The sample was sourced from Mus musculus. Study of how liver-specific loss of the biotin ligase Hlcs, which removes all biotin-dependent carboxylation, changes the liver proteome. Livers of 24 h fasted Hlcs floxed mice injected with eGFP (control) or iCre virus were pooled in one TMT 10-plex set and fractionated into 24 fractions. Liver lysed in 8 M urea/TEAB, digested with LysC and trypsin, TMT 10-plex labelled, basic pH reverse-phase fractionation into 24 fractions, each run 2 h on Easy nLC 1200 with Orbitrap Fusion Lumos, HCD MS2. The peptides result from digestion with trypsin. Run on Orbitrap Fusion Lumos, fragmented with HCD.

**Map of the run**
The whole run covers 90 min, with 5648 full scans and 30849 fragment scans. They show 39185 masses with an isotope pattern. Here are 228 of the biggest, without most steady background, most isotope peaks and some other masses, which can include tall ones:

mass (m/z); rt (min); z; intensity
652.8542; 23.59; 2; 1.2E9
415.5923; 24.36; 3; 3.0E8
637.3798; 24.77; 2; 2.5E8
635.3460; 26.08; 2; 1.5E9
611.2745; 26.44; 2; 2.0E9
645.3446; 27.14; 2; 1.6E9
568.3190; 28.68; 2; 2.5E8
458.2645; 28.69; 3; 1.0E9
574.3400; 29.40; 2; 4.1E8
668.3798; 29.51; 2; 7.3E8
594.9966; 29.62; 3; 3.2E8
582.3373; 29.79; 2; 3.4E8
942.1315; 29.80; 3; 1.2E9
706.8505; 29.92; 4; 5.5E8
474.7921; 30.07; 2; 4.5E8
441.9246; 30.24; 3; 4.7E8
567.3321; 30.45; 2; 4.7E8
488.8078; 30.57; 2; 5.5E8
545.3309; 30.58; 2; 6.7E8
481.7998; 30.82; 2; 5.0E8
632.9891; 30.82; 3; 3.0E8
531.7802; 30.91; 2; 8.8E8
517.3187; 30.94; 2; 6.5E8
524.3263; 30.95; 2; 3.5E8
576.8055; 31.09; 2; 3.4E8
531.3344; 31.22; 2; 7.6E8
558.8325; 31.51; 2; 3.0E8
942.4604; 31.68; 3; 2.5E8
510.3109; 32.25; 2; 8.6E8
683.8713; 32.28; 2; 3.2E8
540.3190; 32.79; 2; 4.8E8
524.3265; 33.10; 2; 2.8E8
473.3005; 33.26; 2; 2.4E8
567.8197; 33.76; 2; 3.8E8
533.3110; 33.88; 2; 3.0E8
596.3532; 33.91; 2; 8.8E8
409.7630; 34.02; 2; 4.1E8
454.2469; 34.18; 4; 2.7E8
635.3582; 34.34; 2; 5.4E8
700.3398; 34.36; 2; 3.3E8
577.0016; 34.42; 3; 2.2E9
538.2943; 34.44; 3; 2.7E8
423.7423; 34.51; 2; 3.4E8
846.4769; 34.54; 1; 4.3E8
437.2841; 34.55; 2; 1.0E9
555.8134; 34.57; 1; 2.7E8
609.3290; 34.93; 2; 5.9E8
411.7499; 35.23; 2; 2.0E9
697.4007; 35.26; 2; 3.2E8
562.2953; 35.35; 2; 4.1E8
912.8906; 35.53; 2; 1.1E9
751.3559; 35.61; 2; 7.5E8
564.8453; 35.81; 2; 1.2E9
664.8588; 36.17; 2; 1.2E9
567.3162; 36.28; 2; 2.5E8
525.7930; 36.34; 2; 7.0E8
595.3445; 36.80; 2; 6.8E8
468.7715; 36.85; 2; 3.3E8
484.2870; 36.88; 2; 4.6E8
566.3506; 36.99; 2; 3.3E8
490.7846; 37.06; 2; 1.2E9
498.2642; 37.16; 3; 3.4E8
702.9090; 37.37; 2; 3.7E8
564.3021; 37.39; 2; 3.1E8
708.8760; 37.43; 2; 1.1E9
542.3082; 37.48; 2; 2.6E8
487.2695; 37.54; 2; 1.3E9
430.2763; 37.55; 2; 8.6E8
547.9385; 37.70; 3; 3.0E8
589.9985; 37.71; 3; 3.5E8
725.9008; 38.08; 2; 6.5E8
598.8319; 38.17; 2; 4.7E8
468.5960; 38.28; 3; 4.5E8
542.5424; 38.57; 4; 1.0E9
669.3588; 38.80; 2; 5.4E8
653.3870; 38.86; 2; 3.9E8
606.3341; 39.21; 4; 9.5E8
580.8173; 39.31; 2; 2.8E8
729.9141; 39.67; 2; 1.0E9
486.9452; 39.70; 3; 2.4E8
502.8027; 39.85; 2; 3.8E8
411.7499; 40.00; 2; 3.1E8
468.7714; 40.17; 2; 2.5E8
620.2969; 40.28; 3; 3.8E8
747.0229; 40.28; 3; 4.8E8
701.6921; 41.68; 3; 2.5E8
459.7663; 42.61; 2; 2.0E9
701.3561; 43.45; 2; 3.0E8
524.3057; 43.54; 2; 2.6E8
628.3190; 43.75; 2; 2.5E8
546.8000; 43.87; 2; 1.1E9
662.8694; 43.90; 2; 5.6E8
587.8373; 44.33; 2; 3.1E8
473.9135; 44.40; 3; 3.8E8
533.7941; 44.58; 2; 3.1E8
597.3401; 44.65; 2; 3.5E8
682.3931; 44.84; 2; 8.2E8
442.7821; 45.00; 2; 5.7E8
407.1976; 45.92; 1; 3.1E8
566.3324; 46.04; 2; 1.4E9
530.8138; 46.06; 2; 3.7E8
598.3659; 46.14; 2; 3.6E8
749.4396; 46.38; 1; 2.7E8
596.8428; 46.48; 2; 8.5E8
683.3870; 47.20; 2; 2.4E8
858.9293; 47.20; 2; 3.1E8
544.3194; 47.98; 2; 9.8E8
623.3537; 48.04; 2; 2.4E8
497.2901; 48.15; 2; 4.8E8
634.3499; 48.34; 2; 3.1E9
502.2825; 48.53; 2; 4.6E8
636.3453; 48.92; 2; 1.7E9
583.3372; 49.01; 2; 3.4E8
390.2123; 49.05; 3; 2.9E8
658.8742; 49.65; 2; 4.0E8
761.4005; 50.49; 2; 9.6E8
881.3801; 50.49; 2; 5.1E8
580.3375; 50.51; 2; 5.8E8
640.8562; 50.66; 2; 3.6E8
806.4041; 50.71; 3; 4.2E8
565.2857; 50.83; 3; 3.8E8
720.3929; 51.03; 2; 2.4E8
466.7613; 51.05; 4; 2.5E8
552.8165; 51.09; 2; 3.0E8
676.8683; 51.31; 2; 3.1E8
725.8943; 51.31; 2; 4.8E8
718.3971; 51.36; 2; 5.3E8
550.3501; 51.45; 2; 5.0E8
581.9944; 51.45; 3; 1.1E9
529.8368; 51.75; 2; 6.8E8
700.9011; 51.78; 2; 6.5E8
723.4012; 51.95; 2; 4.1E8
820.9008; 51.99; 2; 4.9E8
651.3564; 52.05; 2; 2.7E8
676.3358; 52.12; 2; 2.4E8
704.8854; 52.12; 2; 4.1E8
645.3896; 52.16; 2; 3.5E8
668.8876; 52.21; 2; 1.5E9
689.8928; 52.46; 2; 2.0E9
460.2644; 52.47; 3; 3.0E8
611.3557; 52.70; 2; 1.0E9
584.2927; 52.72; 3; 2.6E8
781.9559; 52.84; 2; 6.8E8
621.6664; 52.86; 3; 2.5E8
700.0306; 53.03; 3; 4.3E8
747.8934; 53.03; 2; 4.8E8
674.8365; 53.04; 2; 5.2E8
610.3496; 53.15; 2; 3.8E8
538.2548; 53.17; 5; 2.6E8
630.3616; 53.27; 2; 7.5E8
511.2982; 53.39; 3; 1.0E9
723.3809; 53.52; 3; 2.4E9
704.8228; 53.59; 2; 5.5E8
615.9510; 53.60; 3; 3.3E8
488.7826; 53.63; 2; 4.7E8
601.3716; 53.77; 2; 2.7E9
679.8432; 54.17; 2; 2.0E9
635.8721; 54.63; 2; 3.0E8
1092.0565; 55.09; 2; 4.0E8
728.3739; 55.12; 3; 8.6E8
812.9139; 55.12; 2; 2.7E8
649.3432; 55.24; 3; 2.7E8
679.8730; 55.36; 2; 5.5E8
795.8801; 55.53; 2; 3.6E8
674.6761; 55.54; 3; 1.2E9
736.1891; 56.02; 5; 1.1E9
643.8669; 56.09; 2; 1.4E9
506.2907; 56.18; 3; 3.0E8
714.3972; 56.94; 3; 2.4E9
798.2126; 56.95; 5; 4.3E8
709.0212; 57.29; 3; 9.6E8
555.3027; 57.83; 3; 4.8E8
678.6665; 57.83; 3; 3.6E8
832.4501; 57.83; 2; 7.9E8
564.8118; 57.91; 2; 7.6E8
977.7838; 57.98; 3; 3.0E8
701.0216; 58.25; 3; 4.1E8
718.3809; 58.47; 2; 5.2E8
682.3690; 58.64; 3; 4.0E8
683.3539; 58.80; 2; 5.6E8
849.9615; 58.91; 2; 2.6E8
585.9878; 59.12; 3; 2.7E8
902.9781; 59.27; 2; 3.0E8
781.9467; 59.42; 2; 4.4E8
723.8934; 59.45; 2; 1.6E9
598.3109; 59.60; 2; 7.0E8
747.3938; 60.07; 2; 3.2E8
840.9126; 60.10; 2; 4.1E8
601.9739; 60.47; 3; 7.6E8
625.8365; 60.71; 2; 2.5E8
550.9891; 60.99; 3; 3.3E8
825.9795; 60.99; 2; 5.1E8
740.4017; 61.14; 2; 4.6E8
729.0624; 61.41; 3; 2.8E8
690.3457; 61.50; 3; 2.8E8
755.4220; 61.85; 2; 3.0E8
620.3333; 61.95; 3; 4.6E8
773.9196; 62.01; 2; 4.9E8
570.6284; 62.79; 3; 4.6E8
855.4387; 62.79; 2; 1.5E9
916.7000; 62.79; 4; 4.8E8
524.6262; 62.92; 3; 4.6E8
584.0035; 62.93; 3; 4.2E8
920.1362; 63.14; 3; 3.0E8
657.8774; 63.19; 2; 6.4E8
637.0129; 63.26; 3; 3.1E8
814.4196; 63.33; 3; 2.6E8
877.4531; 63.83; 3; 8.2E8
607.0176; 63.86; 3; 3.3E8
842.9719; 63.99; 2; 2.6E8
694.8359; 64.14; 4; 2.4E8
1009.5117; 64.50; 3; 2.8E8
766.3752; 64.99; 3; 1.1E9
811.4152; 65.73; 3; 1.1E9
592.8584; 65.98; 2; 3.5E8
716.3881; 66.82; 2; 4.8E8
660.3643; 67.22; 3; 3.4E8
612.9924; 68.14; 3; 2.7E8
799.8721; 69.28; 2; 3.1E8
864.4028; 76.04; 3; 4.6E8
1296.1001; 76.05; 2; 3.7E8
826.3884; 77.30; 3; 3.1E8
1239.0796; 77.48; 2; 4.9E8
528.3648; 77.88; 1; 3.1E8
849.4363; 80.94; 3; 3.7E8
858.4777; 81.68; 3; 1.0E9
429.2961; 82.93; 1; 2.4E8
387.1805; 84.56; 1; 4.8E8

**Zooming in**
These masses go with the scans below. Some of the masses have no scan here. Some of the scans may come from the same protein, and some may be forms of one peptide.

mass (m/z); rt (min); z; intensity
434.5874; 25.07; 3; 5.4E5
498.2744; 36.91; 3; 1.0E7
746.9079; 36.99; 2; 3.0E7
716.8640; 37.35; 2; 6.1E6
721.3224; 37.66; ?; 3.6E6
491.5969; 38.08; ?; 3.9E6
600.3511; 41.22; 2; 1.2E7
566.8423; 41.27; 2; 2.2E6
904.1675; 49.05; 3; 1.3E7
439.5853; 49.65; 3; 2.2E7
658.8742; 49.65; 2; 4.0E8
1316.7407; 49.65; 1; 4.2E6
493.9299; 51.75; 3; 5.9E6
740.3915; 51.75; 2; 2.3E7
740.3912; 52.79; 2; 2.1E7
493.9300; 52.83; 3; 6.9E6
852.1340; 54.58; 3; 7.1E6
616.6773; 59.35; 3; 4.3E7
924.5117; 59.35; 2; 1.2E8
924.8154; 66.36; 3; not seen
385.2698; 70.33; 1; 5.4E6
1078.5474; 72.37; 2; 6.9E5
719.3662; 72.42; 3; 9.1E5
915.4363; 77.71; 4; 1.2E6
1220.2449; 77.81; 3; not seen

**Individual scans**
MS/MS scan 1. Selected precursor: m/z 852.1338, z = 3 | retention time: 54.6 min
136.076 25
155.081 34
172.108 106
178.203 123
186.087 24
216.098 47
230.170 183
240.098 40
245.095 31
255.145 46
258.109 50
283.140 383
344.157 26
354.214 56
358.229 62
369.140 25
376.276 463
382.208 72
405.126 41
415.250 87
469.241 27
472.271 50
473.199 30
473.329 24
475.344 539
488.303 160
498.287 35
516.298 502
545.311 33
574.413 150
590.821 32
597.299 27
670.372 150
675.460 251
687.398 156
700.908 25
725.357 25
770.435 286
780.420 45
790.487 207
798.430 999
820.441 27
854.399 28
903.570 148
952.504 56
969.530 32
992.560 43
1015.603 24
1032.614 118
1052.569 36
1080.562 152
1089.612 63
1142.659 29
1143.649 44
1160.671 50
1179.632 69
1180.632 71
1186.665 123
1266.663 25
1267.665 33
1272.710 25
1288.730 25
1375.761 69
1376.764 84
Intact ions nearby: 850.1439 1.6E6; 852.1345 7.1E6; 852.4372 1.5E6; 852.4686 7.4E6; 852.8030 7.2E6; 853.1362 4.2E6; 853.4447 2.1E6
Identified fragments:
  376.276 y1 +K[TMT6plex]
  475.344 y2 +V
  574.413 y3 +V
  675.460 y4 +T
  790.487 y5 +D
  903.570 y6 +L
  1032.614 y7 +E
  1160.671 y8 +Q
  1288.730 y9 +Q
  1375.761 y10 +S
  358.229 b2 +[TMT6plex]-GA
  415.250 b3 +G
  516.298 b4 +T
  670.372 b6 +PG
  798.430 b7 +Q
  952.504 b9 +PG
  1080.562 b10 +Q
  1179.632 b11 +V
  1266.663 b12 +S
  1142.659 y8-H2O
  1143.649 y8-NH3
  498.287 b4-H2O
  780.420 b7-H2O
  488.303 a4
  770.435 a7
  1052.569 a10
  155.081 int PG
  186.087 int GQ
  216.098 int SQ
  240.098 int QE-H2O
  258.109 int QE
  283.140 int PGQ
  344.157 int SQQ
  382.208 int PGQV
  469.241 int PGQVS
  473.199 int SQQE
  597.299 int PGQVSQ
  230.170 cleaved tag
  1180.632 b11+i
  1267.665 b12+i
  1376.764 y10+i
Match: [TMT6plex]-GAGTPGQPGQVSQQELDTVVK[TMT6plex]
Confidence: high, 99%
Other contenders: none found
From: Protein ERGIC-53 (Lman1, Q9D0F3)

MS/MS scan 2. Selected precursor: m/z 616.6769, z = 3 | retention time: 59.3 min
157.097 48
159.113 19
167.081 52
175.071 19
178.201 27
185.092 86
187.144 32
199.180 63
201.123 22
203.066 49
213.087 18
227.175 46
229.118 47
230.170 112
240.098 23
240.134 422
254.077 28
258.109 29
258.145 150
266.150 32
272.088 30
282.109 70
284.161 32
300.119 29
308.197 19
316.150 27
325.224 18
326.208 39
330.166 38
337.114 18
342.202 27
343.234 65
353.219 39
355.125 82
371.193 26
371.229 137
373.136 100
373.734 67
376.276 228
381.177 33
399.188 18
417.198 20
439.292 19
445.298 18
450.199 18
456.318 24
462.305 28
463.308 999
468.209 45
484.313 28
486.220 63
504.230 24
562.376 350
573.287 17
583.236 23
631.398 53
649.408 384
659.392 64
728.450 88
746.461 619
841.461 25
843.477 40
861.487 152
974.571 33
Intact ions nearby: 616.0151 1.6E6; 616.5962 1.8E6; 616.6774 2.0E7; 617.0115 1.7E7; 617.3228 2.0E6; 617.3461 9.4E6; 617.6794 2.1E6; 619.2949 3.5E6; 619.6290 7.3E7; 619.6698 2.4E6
Identified fragments:
  376.276 y1 +K[TMT6plex]
  463.308 y2 +S
  562.376 y3 +V
  649.408 y4 +S
  746.461 y5 +P
  373.734 y5^2
  861.487 y6 +D
  974.571 y7 +I
  258.145 b3 +GSL
  371.229 b4 +L
  484.313 b5 +I
  445.298 y2-H2O
  631.398 y4-H2O
  728.450 y5-H2O
  843.477 y6-H2O
  240.134 b3-H2O
  353.219 b4-H2O
  343.234 a4
  456.318 a5
  157.097 int PS-CO
  167.081 int PS-H2O
  175.071 int SS
  185.092 int PS
  199.180 int LL-CO
  201.123 int SL
  203.066 int DS
  213.087 int DP
  227.175 int LL
  229.118 int ID
  266.150 int PSV-H2O
  282.109 int DPS-H2O
  284.161 int PSV
  300.119 int DPS
  316.150 int IDS
  330.166 int TID
  342.202 int LID
  371.193 int PSVS
  399.188 int DPSV
  417.198 int STID
  230.170 cleaved tag
Match: GSLLIDSSTIDPSVSK[TMT6plex]
Confidence: high, 99%
Other contenders: none found
From: 3-hydroxyisobutyrate dehydrogenase, mitochondrial (Hibadh, Q99L13)

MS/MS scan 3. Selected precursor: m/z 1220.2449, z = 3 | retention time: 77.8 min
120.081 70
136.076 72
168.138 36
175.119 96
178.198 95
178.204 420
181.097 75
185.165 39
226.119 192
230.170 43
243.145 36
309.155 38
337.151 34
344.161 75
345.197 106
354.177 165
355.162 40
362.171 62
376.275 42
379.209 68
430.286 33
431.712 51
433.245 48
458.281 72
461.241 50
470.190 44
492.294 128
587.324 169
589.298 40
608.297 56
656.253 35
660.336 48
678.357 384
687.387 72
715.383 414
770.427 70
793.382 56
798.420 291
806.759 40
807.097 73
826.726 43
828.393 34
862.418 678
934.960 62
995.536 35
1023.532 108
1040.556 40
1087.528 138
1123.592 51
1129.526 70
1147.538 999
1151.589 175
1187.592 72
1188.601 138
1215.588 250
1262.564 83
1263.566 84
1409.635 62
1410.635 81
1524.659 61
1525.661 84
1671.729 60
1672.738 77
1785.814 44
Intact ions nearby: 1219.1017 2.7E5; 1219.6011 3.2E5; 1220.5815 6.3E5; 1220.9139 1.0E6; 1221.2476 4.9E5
Identified fragments:
  175.119 y1 +R
  379.209 y3 +GF
  492.294 y4 +L
  678.357 y6 +GE
  793.382 y7 +D
  1147.538 y10 +PQE
  1262.564 y11 +D
  1409.635 y12 +F
  1524.659 y13 +D
  1671.729 y14 +F
  345.197 b1 +[TMT6plex]-D
  458.281 b2 +I
  587.324 b3 +E
  715.383 b4 +Q
  862.418 b5 +M[Oxidation]
  1087.528 b7 +PQ
  1215.588 b8 +Q
  1129.526 y10-H2O
  798.420 b5-CH4SO
  1023.532 b7-CH4SO
  1151.589 b8-CH4SO
  430.286 a2
  687.387 a4
  1187.592 a8
  226.119 int PQ
  337.151 int PQE-H2O
  344.161 int PTY-H2O
  354.177 int PQQ
  355.162 int PQE
  362.171 int PTY
  461.241 int PTYV
  470.190 int DPQE
  589.298 int PTYVQ
  656.253 int PQEDGE
  660.336 int PTYVQA
  120.081 imm. F
  136.076 imm. Y
  230.170 cleaved tag
  1263.566 y11+i
  1410.635 y12+i
  1525.661 y13+i
  1672.738 y14+i
Match: [TMT6plex]-DIEQM[Oxidation]PQQPTYVQALFDFDPQEDGELGFR
Confidence: high, 99%
Other contenders: none found
From: Growth factor receptor-bound protein 2 (Grb2, Q60631)

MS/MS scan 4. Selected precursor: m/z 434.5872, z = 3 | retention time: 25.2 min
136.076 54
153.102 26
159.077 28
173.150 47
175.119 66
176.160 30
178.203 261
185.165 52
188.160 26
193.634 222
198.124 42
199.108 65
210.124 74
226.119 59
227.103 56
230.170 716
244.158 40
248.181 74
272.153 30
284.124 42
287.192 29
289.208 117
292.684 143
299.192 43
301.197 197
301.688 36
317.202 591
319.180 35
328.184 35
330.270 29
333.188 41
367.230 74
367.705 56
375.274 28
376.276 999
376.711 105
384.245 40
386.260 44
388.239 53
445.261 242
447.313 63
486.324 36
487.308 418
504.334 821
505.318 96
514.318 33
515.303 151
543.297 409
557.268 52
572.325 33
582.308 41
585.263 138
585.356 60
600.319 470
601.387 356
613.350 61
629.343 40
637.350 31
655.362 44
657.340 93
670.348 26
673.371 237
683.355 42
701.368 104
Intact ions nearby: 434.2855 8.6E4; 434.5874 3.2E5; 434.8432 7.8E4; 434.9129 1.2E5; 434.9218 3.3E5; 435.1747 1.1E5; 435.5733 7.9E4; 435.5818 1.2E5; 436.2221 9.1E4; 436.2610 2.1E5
Identified fragments:
  376.276 y1 +K[TMT6plex]
  504.334 y2 +Q
  601.387 y3 +P
  301.197 y3^2
  317.202 b1 +[TMT6plex]-S
  543.297 b3 +PE
  600.319 b4 +G
  701.368 b5 +T
  486.324 y2-H2O
  487.308 y2-NH3
  244.158 y2-NH3^2
  292.684 y3-NH3^2
  582.308 b4-H2O
  683.355 b5-H2O
  289.208 a1
  386.260 a2
  515.303 a3
  572.325 a4
  673.371 a5
  159.077 int GT
  198.124 int PQ-CO
  199.108 int TP
  226.119 int PQ
  227.103 int PE
  284.124 int PEG
  230.170 cleaved tag
Match: [TMT6plex]-SPEGTPQK[TMT6plex]
Confidence: high, 99%
Other contenders: none found
From: Zinc finger C3HC-type protein 1 (Zc3hc1, Q80YV2)

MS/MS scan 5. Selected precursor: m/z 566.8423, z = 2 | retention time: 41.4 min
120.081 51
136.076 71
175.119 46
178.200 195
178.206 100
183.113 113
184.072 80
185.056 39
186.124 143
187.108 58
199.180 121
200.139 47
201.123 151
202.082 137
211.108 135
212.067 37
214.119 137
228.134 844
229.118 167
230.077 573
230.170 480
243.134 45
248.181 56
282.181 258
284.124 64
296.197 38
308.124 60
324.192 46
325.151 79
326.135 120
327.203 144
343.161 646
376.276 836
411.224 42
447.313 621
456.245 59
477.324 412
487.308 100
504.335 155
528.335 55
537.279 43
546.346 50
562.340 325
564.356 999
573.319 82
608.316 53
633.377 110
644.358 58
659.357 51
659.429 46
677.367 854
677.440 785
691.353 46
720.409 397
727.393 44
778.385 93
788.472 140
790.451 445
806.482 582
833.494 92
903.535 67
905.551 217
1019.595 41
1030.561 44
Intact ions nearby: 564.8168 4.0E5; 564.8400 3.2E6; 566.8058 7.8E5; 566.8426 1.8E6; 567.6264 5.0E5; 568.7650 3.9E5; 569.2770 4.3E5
Identified fragments:
  376.276 y1 +K[TMT6plex]
  477.324 y2 +T
  564.356 y3 +S
  677.440 y4 +L
  806.482 y5 +E
  905.551 y6 +V
  1019.595 y7 +N
  228.134 b2 +IN
  327.203 b3 +V
  456.245 b4 +E
  546.346 y3-H2O
  659.429 y4-H2O
  788.472 y5-H2O
  211.108 b2-NH3
  200.139 a2
  183.113 int LS-H2O
  186.124 int NV-CO
  201.123 int LS
  214.119 int NV
  229.118 int VE
  243.134 int EL
  325.151 int NVE-H2O
  343.161 int NVE
  230.170 cleaved tag
Match: INVELSTK[TMT6plex]
Confidence: high, 99%
Other contenders: none found
From: RNA-binding protein 14 (Rbm14, Q8C2Q3)

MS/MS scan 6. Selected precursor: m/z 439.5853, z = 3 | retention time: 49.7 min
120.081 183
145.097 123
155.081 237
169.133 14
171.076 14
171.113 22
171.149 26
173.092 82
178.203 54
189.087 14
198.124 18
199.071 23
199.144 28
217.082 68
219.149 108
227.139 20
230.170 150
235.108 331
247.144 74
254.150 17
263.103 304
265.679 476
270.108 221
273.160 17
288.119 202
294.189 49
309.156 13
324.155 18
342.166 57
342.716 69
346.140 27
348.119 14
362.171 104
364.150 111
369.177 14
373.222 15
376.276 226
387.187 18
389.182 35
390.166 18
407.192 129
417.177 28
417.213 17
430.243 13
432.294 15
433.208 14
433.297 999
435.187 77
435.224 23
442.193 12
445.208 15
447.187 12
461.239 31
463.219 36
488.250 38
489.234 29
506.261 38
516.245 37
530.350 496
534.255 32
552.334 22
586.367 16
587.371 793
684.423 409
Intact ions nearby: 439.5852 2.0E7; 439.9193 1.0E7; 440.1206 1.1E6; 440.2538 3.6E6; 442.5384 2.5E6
Identified fragments:
  376.276 y1 +K[TMT6plex]
  433.297 y2 +G
  530.350 y3 +P
  265.679 y3^2
  587.371 y4 +G
  294.189 y4^2
  684.423 y5 +P
  342.716 y5^2
  173.092 b2 +AT
  288.119 b3 +D
  435.187 b4 +F
  534.255 b5 +V
  155.081 b2-H2O
  270.108 b3-H2O
  417.177 b4-H2O
  516.245 b5-H2O
  145.097 a2
  407.192 a4
  506.261 a5
  171.149 int VV-CO
  189.087 int TD-CO
  199.071 int TD-H2O
  199.144 int VV
  217.082 int TD
  219.149 int FV-CO
  235.108 int DF-CO
  247.144 int FV
  254.150 int VPG
  263.103 int DF
  309.156 int PGPG
  346.140 int TDF-H2O
  362.171 int DFV
  364.150 int TDF
  461.239 int DFVV
  463.219 int TDFV
  120.081 imm. F
  230.170 cleaved tag
Match: ATDFVVPGPGK[TMT6plex]
Confidence: high, 99%
Other contenders: none found
From: Isocitrate dehydrogenase [NADP] cytoplasmic (Idh1, O88844)

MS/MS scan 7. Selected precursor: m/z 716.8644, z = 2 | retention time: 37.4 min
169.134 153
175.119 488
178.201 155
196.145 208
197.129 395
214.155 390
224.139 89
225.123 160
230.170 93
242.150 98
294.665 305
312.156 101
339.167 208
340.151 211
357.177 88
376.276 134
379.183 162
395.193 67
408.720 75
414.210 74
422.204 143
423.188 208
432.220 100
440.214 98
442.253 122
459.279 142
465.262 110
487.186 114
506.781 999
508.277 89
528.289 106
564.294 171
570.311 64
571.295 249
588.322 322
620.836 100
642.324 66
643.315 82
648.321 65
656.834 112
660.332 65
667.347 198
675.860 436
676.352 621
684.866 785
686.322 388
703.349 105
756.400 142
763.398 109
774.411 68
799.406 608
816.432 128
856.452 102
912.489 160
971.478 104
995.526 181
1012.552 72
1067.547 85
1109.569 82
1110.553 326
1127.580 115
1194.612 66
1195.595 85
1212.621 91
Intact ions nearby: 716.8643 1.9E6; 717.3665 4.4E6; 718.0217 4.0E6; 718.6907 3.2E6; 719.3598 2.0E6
Identified fragments:
  175.119 y1 +R
  459.279 y3 +QR
  588.322 y4 +E
  703.349 y5 +D
  816.432 y6 +L
  408.720 y6^2
  465.262 y7^2 +I
  242.150 b2 +QL
  357.177 b3 +D
  442.253 y3-NH3
  570.311 y4-H2O
  571.295 y4-NH3
  686.322 y5-NH3
  799.406 y6-NH3
  912.489 y7-NH3
  1012.552 y8-CH4SO
  1127.580 y9-CH4SO
  224.139 b2-H2O
  225.123 b2-NH3
  339.167 b3-H2O
  340.151 b3-NH3
  440.214 b4-CH4SO
  487.186 b4-NH3
  1194.612 b10-CH4SO
  214.155 a2
  684.866 parent-CH4SO^2
  414.210 int EQR
Match: QLDM[Oxidation]ILDEQRR
Confidence: high, 99%
Other contenders: none found
From: Protein ERGIC-53 (Lman1, Q9D0F3)

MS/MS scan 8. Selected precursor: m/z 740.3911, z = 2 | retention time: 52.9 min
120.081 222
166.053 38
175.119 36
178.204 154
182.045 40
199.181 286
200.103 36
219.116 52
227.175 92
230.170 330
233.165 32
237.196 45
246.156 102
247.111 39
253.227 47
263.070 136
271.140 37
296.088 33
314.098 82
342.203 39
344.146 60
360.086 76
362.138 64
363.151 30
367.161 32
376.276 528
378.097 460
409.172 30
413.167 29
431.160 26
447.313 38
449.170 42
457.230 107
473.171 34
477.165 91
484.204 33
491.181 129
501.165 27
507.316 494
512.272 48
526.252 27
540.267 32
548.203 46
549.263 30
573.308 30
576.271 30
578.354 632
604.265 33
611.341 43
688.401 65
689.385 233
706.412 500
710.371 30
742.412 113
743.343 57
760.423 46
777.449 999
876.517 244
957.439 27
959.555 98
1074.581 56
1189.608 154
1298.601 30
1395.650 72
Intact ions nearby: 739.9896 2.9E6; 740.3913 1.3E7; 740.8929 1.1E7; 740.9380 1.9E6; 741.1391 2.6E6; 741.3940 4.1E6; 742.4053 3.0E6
Identified fragments:
  376.276 y1 +K[TMT6plex]
  507.316 y2 +M
  578.354 y3 +A
  706.412 y4 +Q
  777.449 y5 +A
  876.517 y6 +V
  227.175 b2 +LI
  342.203 b3 +D
  457.230 b4 +D
  604.265 b5 +M[Oxidation]
  688.401 y4-H2O
  689.385 y4-NH3
  760.423 y5-NH3
  959.555 y7-CH4SO
  1074.581 y8-CH4SO
  1189.608 y9-CH4SO
  540.267 b5-CH4SO
  710.371 b7-CH4SO
  199.181 a2
  576.271 a5
  200.103 int AQ
  219.116 int M[Oxidation]V-CO
  247.111 int M[Oxidation]V
  263.070 int DM[Oxidation]
  271.140 int AQA
  344.146 int IDD
  362.138 int DM[Oxidation]V
  378.097 int DDM[Oxidation]
  477.165 int DDM[Oxidation]V
  491.181 int IDDM[Oxidation]
  230.170 cleaved tag
Match: LIDDM[Oxidation]VAQAMK[TMT6plex]
Confidence: high, 99%
Other contenders: none found
From: Isocitrate dehydrogenase [NADP] cytoplasmic (Idh1, O88844)

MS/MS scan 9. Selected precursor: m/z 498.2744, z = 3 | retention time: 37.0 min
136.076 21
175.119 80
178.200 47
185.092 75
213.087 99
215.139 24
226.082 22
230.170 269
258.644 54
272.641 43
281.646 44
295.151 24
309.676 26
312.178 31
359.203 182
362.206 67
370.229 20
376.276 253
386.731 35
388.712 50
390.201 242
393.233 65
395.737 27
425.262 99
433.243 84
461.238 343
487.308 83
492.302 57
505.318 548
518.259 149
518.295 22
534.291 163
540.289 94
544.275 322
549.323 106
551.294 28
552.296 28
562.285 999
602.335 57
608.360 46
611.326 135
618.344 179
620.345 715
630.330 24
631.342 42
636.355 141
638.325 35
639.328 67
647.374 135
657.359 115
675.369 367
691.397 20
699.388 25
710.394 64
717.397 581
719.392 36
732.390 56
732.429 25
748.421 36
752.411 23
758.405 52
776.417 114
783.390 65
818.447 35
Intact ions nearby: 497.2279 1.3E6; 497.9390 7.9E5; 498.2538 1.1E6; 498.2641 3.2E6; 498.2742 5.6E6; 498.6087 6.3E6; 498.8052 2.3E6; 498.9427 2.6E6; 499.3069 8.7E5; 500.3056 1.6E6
Identified fragments:
  376.276 y1 +K[TMT6plex]
  505.318 y2 +E
  620.345 y3 +D
  717.397 y4 +P
  359.203 y4^2
  818.447 y5 +T
  390.201 b1 +[TMT6plex]-C[Carbamidomethyl]
  461.238 b2 +A
  562.285 b3 +T
  675.369 b4 +I
  776.417 b5 +T
  487.308 y2-H2O
  602.335 y3-H2O
  699.388 y4-H2O
  544.275 b3-H2O
  657.359 b4-H2O
  758.405 b5-H2O
  362.206 a1
  433.243 a2
  534.291 a3
  647.374 a4
  748.421 a5
  185.092 int PD-CO
  213.087 int PD
  215.139 int TI
  230.170 cleaved tag
Match: [TMT6plex]-C[Carbamidomethyl]ATITPDEK[TMT6plex]
Confidence: high, 99%
Other contenders: none found
From: Isocitrate dehydrogenase [NADP] cytoplasmic (Idh1, O88844)
Likely co-fragmented peptide: [TMT6plex]-YVGSM[Oxidation]VADIHR [z=3] - y1 175.119, y2 312.178, y3 425.262, b2 492.302, y4 540.289, b3 549.323, y5 611.326, b4 636.355, y6 710.394, b5 783.390

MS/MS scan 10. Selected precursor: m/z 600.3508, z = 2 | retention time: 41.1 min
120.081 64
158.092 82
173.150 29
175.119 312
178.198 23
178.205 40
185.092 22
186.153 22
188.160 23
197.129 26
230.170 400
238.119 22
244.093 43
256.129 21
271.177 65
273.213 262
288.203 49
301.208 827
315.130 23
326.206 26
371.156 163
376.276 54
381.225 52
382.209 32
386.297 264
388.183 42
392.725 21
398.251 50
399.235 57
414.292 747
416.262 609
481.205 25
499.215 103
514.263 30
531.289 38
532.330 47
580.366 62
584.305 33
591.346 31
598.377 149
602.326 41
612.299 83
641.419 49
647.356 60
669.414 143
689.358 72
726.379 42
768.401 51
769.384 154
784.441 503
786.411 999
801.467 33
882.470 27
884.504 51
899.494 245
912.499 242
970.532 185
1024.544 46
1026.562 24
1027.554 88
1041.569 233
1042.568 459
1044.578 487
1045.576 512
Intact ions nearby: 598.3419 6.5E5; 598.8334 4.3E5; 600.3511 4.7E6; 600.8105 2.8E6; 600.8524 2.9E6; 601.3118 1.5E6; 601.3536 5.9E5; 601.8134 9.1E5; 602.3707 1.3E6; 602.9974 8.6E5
Identified fragments:
  175.119 y1 +R
  288.203 y2 +I
  416.262 y3 +Q
  531.289 y4 +D
  602.326 y5 +A
  689.358 y6 +S
  786.411 y7 +P
  899.494 y8 +I
  301.208 b1 +[TMT6plex]-A
  414.292 b2 +I
  598.377 b4 +PS
  669.414 b5 +A
  784.441 b6 +D
  912.499 b7 +Q
  158.092 y1-NH3
  271.177 y2-NH3
  398.251 y3-H2O
  399.235 y3-NH3
  514.263 y4-NH3
  768.401 y7-H2O
  769.384 y7-NH3
  882.470 y8-NH3
  580.366 b4-H2O
  273.213 a1
  386.297 a2
  641.419 a5
  884.504 a7
  591.346 parent-H2O^2
  185.092 int PS
  238.119 int PSA-H2O
  244.093 int DQ
  256.129 int PSA
  315.130 int ADQ
  371.156 int PSAD
  499.215 int PSADQ
  612.299 int PSADQI
  230.170 cleaved tag
Match: [TMT6plex]-AIPSADQIR
Confidence: high, 99%
Other contenders: none found
From: Protein ERGIC-53 (Lman1, Q9D0F3)

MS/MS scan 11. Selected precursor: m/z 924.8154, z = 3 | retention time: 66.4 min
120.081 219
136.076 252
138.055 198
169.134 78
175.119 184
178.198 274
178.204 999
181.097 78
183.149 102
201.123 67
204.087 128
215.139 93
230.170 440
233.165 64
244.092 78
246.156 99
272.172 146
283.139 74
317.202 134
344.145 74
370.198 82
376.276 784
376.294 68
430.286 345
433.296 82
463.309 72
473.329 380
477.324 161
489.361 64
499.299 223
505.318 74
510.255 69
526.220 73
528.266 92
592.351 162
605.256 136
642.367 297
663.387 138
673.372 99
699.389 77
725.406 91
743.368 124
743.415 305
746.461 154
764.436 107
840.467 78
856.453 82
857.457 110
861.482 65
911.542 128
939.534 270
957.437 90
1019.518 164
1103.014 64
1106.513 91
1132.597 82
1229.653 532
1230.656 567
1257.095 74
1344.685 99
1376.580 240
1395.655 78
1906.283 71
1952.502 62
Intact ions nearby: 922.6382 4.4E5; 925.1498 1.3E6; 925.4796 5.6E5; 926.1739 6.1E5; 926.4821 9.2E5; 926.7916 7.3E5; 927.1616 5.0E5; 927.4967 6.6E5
Identified fragments:
  175.119 y1 +R
  272.172 y2 +P
  499.299 y4 +QV
  743.368 y6 +ED
  856.453 y7 +L
  1019.518 y8 +Y
  1132.597 y9 +L
  1229.653 y10 +P
  1344.685 y11 +D
  317.202 b1 +[TMT6plex]-S
  430.286 b2 +I
  642.367 b4 +PD
  743.415 b5 +T
  840.467 b6 +P
  939.534 b7 +V
  725.406 b5-H2O
  911.542 a7
  510.255 int PDTPV
  605.256 int PTYQD
  136.076 imm. Y
  230.170 cleaved tag
  1230.656 y10+i
Match: [TMT6plex]-SIPDTPVPTYQDPLYLEDQVPR
Confidence: high, 99%
Other contenders: none found
From: Receptor expression-enhancing protein 4 (Reep4, Q8K072)

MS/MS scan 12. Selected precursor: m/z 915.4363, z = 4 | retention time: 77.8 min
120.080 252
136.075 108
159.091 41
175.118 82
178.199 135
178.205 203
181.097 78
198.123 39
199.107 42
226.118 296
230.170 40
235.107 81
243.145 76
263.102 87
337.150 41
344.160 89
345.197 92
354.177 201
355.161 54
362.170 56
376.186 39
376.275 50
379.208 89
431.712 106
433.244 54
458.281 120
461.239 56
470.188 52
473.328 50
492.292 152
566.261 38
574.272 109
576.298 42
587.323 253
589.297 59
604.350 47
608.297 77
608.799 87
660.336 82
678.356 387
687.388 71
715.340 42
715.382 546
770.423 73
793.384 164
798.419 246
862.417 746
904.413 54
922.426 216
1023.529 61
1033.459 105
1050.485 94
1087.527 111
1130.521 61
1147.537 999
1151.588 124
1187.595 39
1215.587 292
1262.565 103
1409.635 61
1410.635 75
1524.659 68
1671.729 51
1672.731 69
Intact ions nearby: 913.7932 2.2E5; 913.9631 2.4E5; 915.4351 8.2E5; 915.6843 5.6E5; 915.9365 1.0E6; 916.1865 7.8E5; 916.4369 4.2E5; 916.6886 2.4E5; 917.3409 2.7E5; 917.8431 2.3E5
The same neutral mass as scan 3, in a different charge state and at about the same time. Recurring here: that scan's y4, y6, y7, y10, y11, y12, y13 and y14.
Identified fragments:
  175.118 y1 +R
  379.208 y3 +GF
  492.292 y4 +L
  678.356 y6 +GE
  793.384 y7 +D
  922.426 y8 +E
  1050.485 y9 +Q
  1147.537 y10 +P
  574.272 y10^2
  1262.565 y11 +D
  1409.635 y12 +F
  1524.659 y13 +D
  1671.729 y14 +F
  345.197 b1 +[TMT6plex]-D
  458.281 b2 +I
  587.323 b3 +E
  715.382 b4 +Q
  862.417 b5 +M[Oxidation]
  1087.527 b7 +PQ
  1215.587 b8 +Q
  904.413 y8-H2O
  1033.459 y9-NH3
  1130.521 y10-NH3
  798.419 b5-CH4SO
  1023.529 b7-CH4SO
  1151.588 b8-CH4SO
  687.388 a4
  1187.595 a8
  181.097 int PT-H2O
  198.123 int PQ-CO
  199.107 int PT
  226.118 int PQ
  235.107 int FD-CO
  263.102 int FD
  337.150 int PQE-H2O
  344.160 int PTY-H2O
  354.177 int PQQ
  355.161 int PQE
  362.170 int PTY
  376.186 int LFD
  461.239 int PTYV
  470.188 int DPQE
  589.297 int PTYVQ
  660.336 int PTYVQA
  715.340 int PQQPTY
  120.080 imm. F
  136.075 imm. Y
  230.170 cleaved tag
  1410.635 y12+i
  1672.731 y14+i
Match: [TMT6plex]-DIEQM[Oxidation]PQQPTYVQALFDFDPQEDGELGFR
Confidence: high, 99%
Other contenders: none found
From: Growth factor receptor-bound protein 2 (Grb2, Q60631)

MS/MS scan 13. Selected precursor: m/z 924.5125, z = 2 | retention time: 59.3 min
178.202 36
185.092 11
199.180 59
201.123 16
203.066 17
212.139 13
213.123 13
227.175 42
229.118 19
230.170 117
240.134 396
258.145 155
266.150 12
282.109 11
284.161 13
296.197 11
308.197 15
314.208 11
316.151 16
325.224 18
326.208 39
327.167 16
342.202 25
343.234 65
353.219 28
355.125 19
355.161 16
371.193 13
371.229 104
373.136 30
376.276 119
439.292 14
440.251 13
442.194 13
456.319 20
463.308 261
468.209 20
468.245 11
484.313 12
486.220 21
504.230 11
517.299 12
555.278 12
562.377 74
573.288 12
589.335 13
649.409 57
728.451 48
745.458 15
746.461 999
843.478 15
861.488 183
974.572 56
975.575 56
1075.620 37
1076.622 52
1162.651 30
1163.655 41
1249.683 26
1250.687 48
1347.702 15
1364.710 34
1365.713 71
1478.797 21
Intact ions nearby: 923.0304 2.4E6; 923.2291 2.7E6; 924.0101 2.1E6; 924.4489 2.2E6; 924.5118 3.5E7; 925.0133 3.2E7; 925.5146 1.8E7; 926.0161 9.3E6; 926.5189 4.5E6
Same neutral mass as scan 2, at another charge and at about the same time. The peaks in common include scan 2's b5, y1, y2, y3, y4, y5, y6 and y7.
Identified fragments:
  376.276 y1 +K[TMT6plex]
  463.308 y2 +S
  562.377 y3 +V
  649.409 y4 +S
  746.461 y5 +P
  861.488 y6 +D
  974.572 y7 +I
  1075.620 y8 +T
  1162.651 y9 +S
  1249.683 y10 +S
  1364.710 y11 +D
  258.145 b3 +GSL
  371.229 b4 +L
  484.313 b5 +I
  728.451 y5-H2O
  843.478 y6-H2O
  240.134 b3-H2O
  353.219 b4-H2O
  343.234 a4
  456.319 a5
  185.092 int PS
  199.180 int LL-CO
  201.123 int SL
  203.066 int DS
  227.175 int LL
  229.118 int ID
  266.150 int PSV-H2O
  284.161 int PSV
  296.197 int SLL-H2O
  314.208 int SLL
  316.151 int IDS
  342.202 int LID
  371.193 int PSVS
  230.170 cleaved tag
  975.575 y7+i
  1163.655 y9+i
Match: GSLLIDSSTIDPSVSK[TMT6plex]
Confidence: high, 99%
Other contenders: none found
From: 3-hydroxyisobutyrate dehydrogenase, mitochondrial (Hibadh, Q99L13)

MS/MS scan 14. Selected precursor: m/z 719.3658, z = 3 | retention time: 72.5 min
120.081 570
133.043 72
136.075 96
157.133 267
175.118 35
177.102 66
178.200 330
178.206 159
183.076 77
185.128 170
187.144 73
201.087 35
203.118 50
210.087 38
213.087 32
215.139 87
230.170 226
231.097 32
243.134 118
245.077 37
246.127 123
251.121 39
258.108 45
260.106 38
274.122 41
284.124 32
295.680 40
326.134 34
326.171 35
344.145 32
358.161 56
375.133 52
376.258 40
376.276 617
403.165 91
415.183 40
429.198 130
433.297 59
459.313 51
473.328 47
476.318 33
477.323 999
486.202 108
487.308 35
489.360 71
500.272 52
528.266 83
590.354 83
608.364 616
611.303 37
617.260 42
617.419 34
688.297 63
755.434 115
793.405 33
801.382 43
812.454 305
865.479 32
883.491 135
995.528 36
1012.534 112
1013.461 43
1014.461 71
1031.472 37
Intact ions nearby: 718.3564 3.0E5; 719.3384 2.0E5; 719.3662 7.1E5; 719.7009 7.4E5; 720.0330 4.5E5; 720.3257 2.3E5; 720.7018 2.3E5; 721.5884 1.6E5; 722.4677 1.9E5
Identified fragments:
  376.276 y1 +K[TMT6plex]
  477.323 y2 +T
  608.364 y3 +M
  755.434 y4 +F
  812.454 y5 +G
  883.491 y6 +A
  1012.534 y7 +E
  185.128 b2 +AL
  429.198 b4 +ED
  528.266 b5 +V
  688.297 b6 +C[Carbamidomethyl]
  801.382 b7 +I
  1031.472 b9 +ET
  459.313 y2-H2O
  590.354 y3-H2O
  295.680 y3-H2O^2
  865.479 y6-H2O
  1013.461 b9-H2O
  157.133 a2
  500.272 a5
  183.076 int EA-H2O
  187.144 int TI-CO
  201.087 int EA
  213.087 int ET-H2O
  215.139 int TI
  231.097 int ET
  243.134 int LE
  245.077 int ED
  246.127 int C[Carbamidomethyl]I-CO
  258.108 int EAG
  260.106 int VC[Carbamidomethyl]
  274.122 int C[Carbamidomethyl]I
  326.134 int EDV-H2O
  344.145 int EDV
  358.161 int LED
  375.133 int DVC[Carbamidomethyl]
  403.165 int C[Carbamidomethyl]IE
  120.081 imm. F
  133.043 imm. C(cam)
  230.170 cleaved tag
Match: ALEDVC[Carbamidomethyl]IETIEAGFMTK[TMT6plex]
Confidence: high, 99%
Other contenders: none found
From: Isocitrate dehydrogenase [NADP] cytoplasmic (Idh1, O88844)

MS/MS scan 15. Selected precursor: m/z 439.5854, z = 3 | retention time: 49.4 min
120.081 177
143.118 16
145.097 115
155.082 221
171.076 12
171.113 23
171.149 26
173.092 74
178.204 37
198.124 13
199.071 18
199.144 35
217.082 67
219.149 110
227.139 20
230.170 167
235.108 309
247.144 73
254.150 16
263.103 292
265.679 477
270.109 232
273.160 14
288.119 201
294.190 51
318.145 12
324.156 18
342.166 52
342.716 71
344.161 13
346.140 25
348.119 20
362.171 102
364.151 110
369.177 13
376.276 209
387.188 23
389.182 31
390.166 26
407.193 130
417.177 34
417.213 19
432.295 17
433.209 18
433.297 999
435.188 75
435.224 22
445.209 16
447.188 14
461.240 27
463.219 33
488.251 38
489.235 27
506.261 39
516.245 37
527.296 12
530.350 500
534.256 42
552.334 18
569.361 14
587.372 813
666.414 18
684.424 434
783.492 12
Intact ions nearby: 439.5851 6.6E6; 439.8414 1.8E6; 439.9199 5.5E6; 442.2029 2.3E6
Same precursor as scan 6 and at about the same time. Recurring here: scan 6's y1, y2, y3, y3^2, y4, y4^2, y5 and y5^2.
Identified fragments:
  376.276 y1 +K[TMT6plex]
  433.297 y2 +G
  530.350 y3 +P
  265.679 y3^2
  587.372 y4 +G
  294.190 y4^2
  684.424 y5 +P
  342.716 y5^2
  783.492 y6 +V
  173.092 b2 +AT
  288.119 b3 +D
  435.188 b4 +F
  534.256 b5 +V
  569.361 y4-H2O
  155.082 b2-H2O
  270.109 b3-H2O
  417.177 b4-H2O
  516.245 b5-H2O
  145.097 a2
  407.193 a4
  506.261 a5
  171.149 int VV-CO
  199.071 int TD-H2O
  199.144 int VV
  217.082 int TD
  219.149 int FV-CO
  235.108 int DF-CO
  247.144 int FV
  254.150 int VPG
  263.103 int DF
  346.140 int TDF-H2O
  362.171 int DFV
  364.151 int TDF
  461.240 int DFVV
  463.219 int TDFV
  120.081 imm. F
  230.170 cleaved tag
Match: ATDFVVPGPGK[TMT6plex]
Confidence: high, 99%
Other contenders: none found
From: Isocitrate dehydrogenase [NADP] cytoplasmic (Idh1, O88844)

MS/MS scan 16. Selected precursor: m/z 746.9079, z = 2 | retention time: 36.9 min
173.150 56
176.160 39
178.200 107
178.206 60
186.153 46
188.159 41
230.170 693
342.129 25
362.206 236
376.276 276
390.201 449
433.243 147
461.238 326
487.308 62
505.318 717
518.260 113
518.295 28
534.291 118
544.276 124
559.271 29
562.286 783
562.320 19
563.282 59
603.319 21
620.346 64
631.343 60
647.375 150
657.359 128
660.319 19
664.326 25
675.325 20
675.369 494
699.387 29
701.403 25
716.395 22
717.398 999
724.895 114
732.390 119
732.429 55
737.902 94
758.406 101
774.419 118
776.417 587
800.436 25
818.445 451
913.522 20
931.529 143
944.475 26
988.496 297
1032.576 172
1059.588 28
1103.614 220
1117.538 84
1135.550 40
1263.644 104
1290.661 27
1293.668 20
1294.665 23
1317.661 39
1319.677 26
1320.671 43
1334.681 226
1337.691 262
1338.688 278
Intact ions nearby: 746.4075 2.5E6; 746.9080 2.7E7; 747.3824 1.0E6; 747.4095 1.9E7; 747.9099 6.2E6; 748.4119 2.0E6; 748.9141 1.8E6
The same neutral mass as scan 9, at another charge and at about the same time. Shared peaks include scan 9's b3, b4, b5, y1, y2, y3, y4 and y5.
Identified fragments:
  376.276 y1 +K[TMT6plex]
  505.318 y2 +E
  620.346 y3 +D
  717.398 y4 +P
  818.445 y5 +T
  931.529 y6 +I
  1032.576 y7 +T
  1103.614 y8 +A
  390.201 b1 +[TMT6plex]-C[Carbamidomethyl]
  461.238 b2 +A
  562.286 b3 +T
  675.369 b4 +I
  776.417 b5 +T
  988.496 b7 +PD
  1117.538 b8 +E
  487.308 y2-H2O
  603.319 y3-NH3
  699.387 y4-H2O
  800.436 y5-H2O
  913.522 y6-H2O
  544.276 b3-H2O
  657.359 b4-H2O
  758.406 b5-H2O
  362.206 a1
  433.243 a2
  534.291 a3
  647.375 a4
  737.902 parent-H2O^2
  342.129 int PDE
  230.170 cleaved tag
Match: [TMT6plex]-C[Carbamidomethyl]ATITPDEK[TMT6plex]
Confidence: high, 99%
Other contenders: none found
From: Isocitrate dehydrogenase [NADP] cytoplasmic (Idh1, O88844)

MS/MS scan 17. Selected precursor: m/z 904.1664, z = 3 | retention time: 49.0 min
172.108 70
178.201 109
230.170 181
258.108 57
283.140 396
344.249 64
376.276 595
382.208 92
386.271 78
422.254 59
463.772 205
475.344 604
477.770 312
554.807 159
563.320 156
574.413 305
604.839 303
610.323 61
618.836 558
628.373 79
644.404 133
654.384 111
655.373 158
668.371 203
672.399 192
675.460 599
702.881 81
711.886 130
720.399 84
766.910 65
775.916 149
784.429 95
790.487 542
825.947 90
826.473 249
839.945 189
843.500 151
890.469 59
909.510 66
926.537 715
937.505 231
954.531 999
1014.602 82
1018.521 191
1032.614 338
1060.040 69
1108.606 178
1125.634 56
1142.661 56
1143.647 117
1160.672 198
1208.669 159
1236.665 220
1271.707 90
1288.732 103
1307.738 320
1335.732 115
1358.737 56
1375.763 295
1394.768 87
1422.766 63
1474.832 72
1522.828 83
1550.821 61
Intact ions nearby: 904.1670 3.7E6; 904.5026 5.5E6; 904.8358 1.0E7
Relative to scan 1, the neutral mass is about 156.10 Da heavier. Recurring here: that scan's y2, y3, y4, y5, y7, y8, y9 and y10. Shifted by that mass: that scan's b4 to 672.399 (b5 here), b6 to 826.473 (b7 here), b7 to 954.531 (b8 here), b9 to 1108.606 (b10 here), b10 to 1236.665 (b11 here).
Identified fragments:
  376.276 y1 +K[TMT6plex]
  475.344 y2 +V
  574.413 y3 +V
  675.460 y4 +T
  790.487 y5 +D
  1032.614 y7 +EL
  1160.672 y8 +Q
  1288.732 y9 +Q
  1375.763 y10 +S
  1474.832 y11 +V
  386.271 b1 +[TMT6plex]-R
  672.399 b5
  826.473 b7 +PG
  954.531 b8 +Q
  477.770 b8^2
  1108.606 b10 +PG
  554.807 b10^2
  1236.665 b11 +Q
  618.836 b11^2
  1335.732 b12 +V
  668.371 b12^2
  1422.766 b13 +S
  711.886 b13^2
  1550.821 b14 +Q
  775.916 b14^2
  839.945 b15^2 +Q
  1018.521 b18^2 +ELD
  1014.602 y7-H2O
  1142.661 y8-H2O
  1143.647 y8-NH3
  1271.707 y9-NH3
  1358.737 y10-NH3
  654.384 b5-H2O
  655.373 b5-NH3
  937.505 b8-NH3
  610.323 b11-NH3^2
  702.881 b13-H2O^2
  766.910 b14-H2O^2
  1060.040 b19-H2O^2
  644.404 a5
  926.537 a8
  1208.669 a11
  1307.738 a12
  1394.768 a13
  1522.828 a14
  258.108 int QE
  283.140 int PGQ
  382.208 int PGQV
  230.170 cleaved tag
Match: [TMT6plex]-RGAGTPGQPGQVSQQELDTVVK[TMT6plex]
Confidence: high, 99%
Other contenders: none found
From: Protein ERGIC-53 (Lman1, Q9D0F3)

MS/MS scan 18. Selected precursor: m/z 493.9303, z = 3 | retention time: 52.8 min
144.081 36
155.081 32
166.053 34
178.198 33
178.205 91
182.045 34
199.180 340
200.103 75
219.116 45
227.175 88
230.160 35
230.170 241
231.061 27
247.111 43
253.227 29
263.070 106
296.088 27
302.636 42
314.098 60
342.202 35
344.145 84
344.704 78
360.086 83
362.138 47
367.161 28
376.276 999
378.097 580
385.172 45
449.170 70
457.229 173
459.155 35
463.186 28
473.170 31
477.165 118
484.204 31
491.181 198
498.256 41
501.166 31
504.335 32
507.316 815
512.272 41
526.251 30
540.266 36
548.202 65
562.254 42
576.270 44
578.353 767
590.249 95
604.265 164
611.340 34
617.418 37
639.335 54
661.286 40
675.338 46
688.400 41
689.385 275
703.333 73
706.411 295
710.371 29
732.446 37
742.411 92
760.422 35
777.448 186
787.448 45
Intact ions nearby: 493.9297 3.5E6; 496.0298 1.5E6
The same neutral mass as scan 8, in a different charge state and at about the same time. Recurring here: scan 8's b3, b4, b5, y1, y2, y3, y4 and y5.
Identified fragments:
  376.276 y1 +K[TMT6plex]
  507.316 y2 +M
  578.353 y3 +A
  706.411 y4 +Q
  777.448 y5 +A
  227.175 b2 +LI
  342.202 b3 +D
  457.229 b4 +D
  604.265 b5 +M[Oxidation]
  703.333 b6 +V
  688.400 y4-H2O
  689.385 y4-NH3
  760.422 y5-NH3
  675.338 y10-NH3^2
  540.266 b5-CH4SO
  639.335 b6-CH4SO
  710.371 b7-CH4SO
  199.180 a2
  576.270 a5
  200.103 int AQ
  219.116 int M[Oxidation]V-CO
  231.061 int DD
  247.111 int M[Oxidation]V
  263.070 int DM[Oxidation]
  344.145 int IDD
  362.138 int DM[Oxidation]V
  378.097 int DDM[Oxidation]
  477.165 int DDM[Oxidation]V
  491.181 int IDDM[Oxidation]
  230.170 cleaved tag
Match: LIDDM[Oxidation]VAQAMK[TMT6plex]
Confidence: high, 99%
Other contenders: none found
From: Isocitrate dehydrogenase [NADP] cytoplasmic (Idh1, O88844)

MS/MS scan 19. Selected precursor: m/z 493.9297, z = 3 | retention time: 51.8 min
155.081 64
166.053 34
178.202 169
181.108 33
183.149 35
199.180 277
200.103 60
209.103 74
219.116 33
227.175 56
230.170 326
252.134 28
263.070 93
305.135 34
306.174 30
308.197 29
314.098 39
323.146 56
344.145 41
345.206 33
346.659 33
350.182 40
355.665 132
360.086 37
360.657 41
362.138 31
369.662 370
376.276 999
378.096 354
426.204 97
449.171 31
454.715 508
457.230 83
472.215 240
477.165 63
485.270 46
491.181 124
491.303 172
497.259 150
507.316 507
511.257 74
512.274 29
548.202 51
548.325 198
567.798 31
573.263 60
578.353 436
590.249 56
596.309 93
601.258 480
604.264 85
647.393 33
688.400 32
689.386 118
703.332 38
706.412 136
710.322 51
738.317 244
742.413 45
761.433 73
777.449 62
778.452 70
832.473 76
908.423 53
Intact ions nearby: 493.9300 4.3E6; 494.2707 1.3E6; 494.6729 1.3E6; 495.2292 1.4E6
Same neutral mass as scan 8, in a different charge state. Recurring here: scan 8's b2, b4, b5, y1, y2, y3, y4 and y5.
Identified fragments:
  376.276 y1 +K[TMT6plex]
  507.316 y2 +M
  578.353 y3 +A
  706.412 y4 +Q
  777.449 y5 +A
  227.175 b2 +LI
  457.230 b4 +DD
  604.264 b5 +M[Oxidation]
  703.332 b6 +V
  688.400 y4-H2O
  689.386 y4-NH3
  199.180 a2
  344.145 int IDD
  362.138 int DM[Oxidation]V
  378.096 int DDM[Oxidation]
  477.165 int DDM[Oxidation]V
  491.181 int IDDM[Oxidation]
  230.170 cleaved tag
Match: LIDDM[Oxidation]VAQAMK[TMT6plex]
Confidence: high, 99%
Other contenders: none found
From: Isocitrate dehydrogenase [NADP] cytoplasmic (Idh1, O88844)

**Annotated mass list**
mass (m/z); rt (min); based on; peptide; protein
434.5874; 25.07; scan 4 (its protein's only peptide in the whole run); [TMT6plex]-SPEGTPQK[TMT6plex]; Zc3hc1 (rests on one peptide)
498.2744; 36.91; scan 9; [TMT6plex]-C[Carbamidomethyl]ATITPDEK[TMT6plex]; Idh1
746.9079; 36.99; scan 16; [TMT6plex]-C[Carbamidomethyl]ATITPDEK[TMT6plex]; Idh1
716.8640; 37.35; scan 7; QLDM[Oxidation]ILDEQRR; Lman1
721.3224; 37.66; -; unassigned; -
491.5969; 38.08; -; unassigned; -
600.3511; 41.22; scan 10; [TMT6plex]-AIPSADQIR; Lman1
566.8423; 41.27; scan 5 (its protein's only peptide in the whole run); INVELSTK[TMT6plex]; Rbm14 (rests on one peptide)
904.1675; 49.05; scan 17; [TMT6plex]-RGAGTPGQPGQVSQQELDTVVK[TMT6plex]; Lman1
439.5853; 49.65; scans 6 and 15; ATDFVVPGPGK[TMT6plex]; Idh1
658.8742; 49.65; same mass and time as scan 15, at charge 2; ATDFVVPGPGK[TMT6plex]; Idh1
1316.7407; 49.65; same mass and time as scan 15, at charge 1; ATDFVVPGPGK[TMT6plex]; Idh1
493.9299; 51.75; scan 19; LIDDM[Oxidation]VAQAMK[TMT6plex]; Idh1
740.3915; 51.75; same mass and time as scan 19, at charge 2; LIDDM[Oxidation]VAQAMK[TMT6plex]; Idh1
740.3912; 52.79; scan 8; LIDDM[Oxidation]VAQAMK[TMT6plex]; Idh1
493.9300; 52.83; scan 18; LIDDM[Oxidation]VAQAMK[TMT6plex]; Idh1
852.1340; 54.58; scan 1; [TMT6plex]-GAGTPGQPGQVSQQELDTVVK[TMT6plex]; Lman1
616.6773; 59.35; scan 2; GSLLIDSSTIDPSVSK[TMT6plex]; Hibadh
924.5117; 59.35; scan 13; GSLLIDSSTIDPSVSK[TMT6plex]; Hibadh
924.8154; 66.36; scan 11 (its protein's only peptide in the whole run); [TMT6plex]-SIPDTPVPTYQDPLYLEDQVPR; Reep4 (rests on one peptide)
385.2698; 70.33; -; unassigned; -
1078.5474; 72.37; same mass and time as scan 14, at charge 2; ALEDVC[Carbamidomethyl]IETIEAGFMTK[TMT6plex]; Idh1
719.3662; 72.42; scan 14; ALEDVC[Carbamidomethyl]IETIEAGFMTK[TMT6plex]; Idh1
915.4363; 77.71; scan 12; [TMT6plex]-DIEQM[Oxidation]PQQPTYVQALFDFDPQEDGELGFR; Grb2
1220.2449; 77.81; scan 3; [TMT6plex]-DIEQM[Oxidation]PQQPTYVQALFDFDPQEDGELGFR; Grb2

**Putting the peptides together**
- Scans 1, 7, 10 and 17: 4 peptides of Protein ERGIC-53 (Lman1, Q9D0F3). These scans cover residues 81-89, 359-369 and 381-402 of its 517 residues.
- Scans 6, 8, 9, 14, 15, 16, 18 and 19: 4 peptides of Isocitrate dehydrogenase [NADP] cytoplasmic (Idh1, O88844). These scans cover residues 73-81, 141-151, 250-260 and 358-374 of its 414 residues.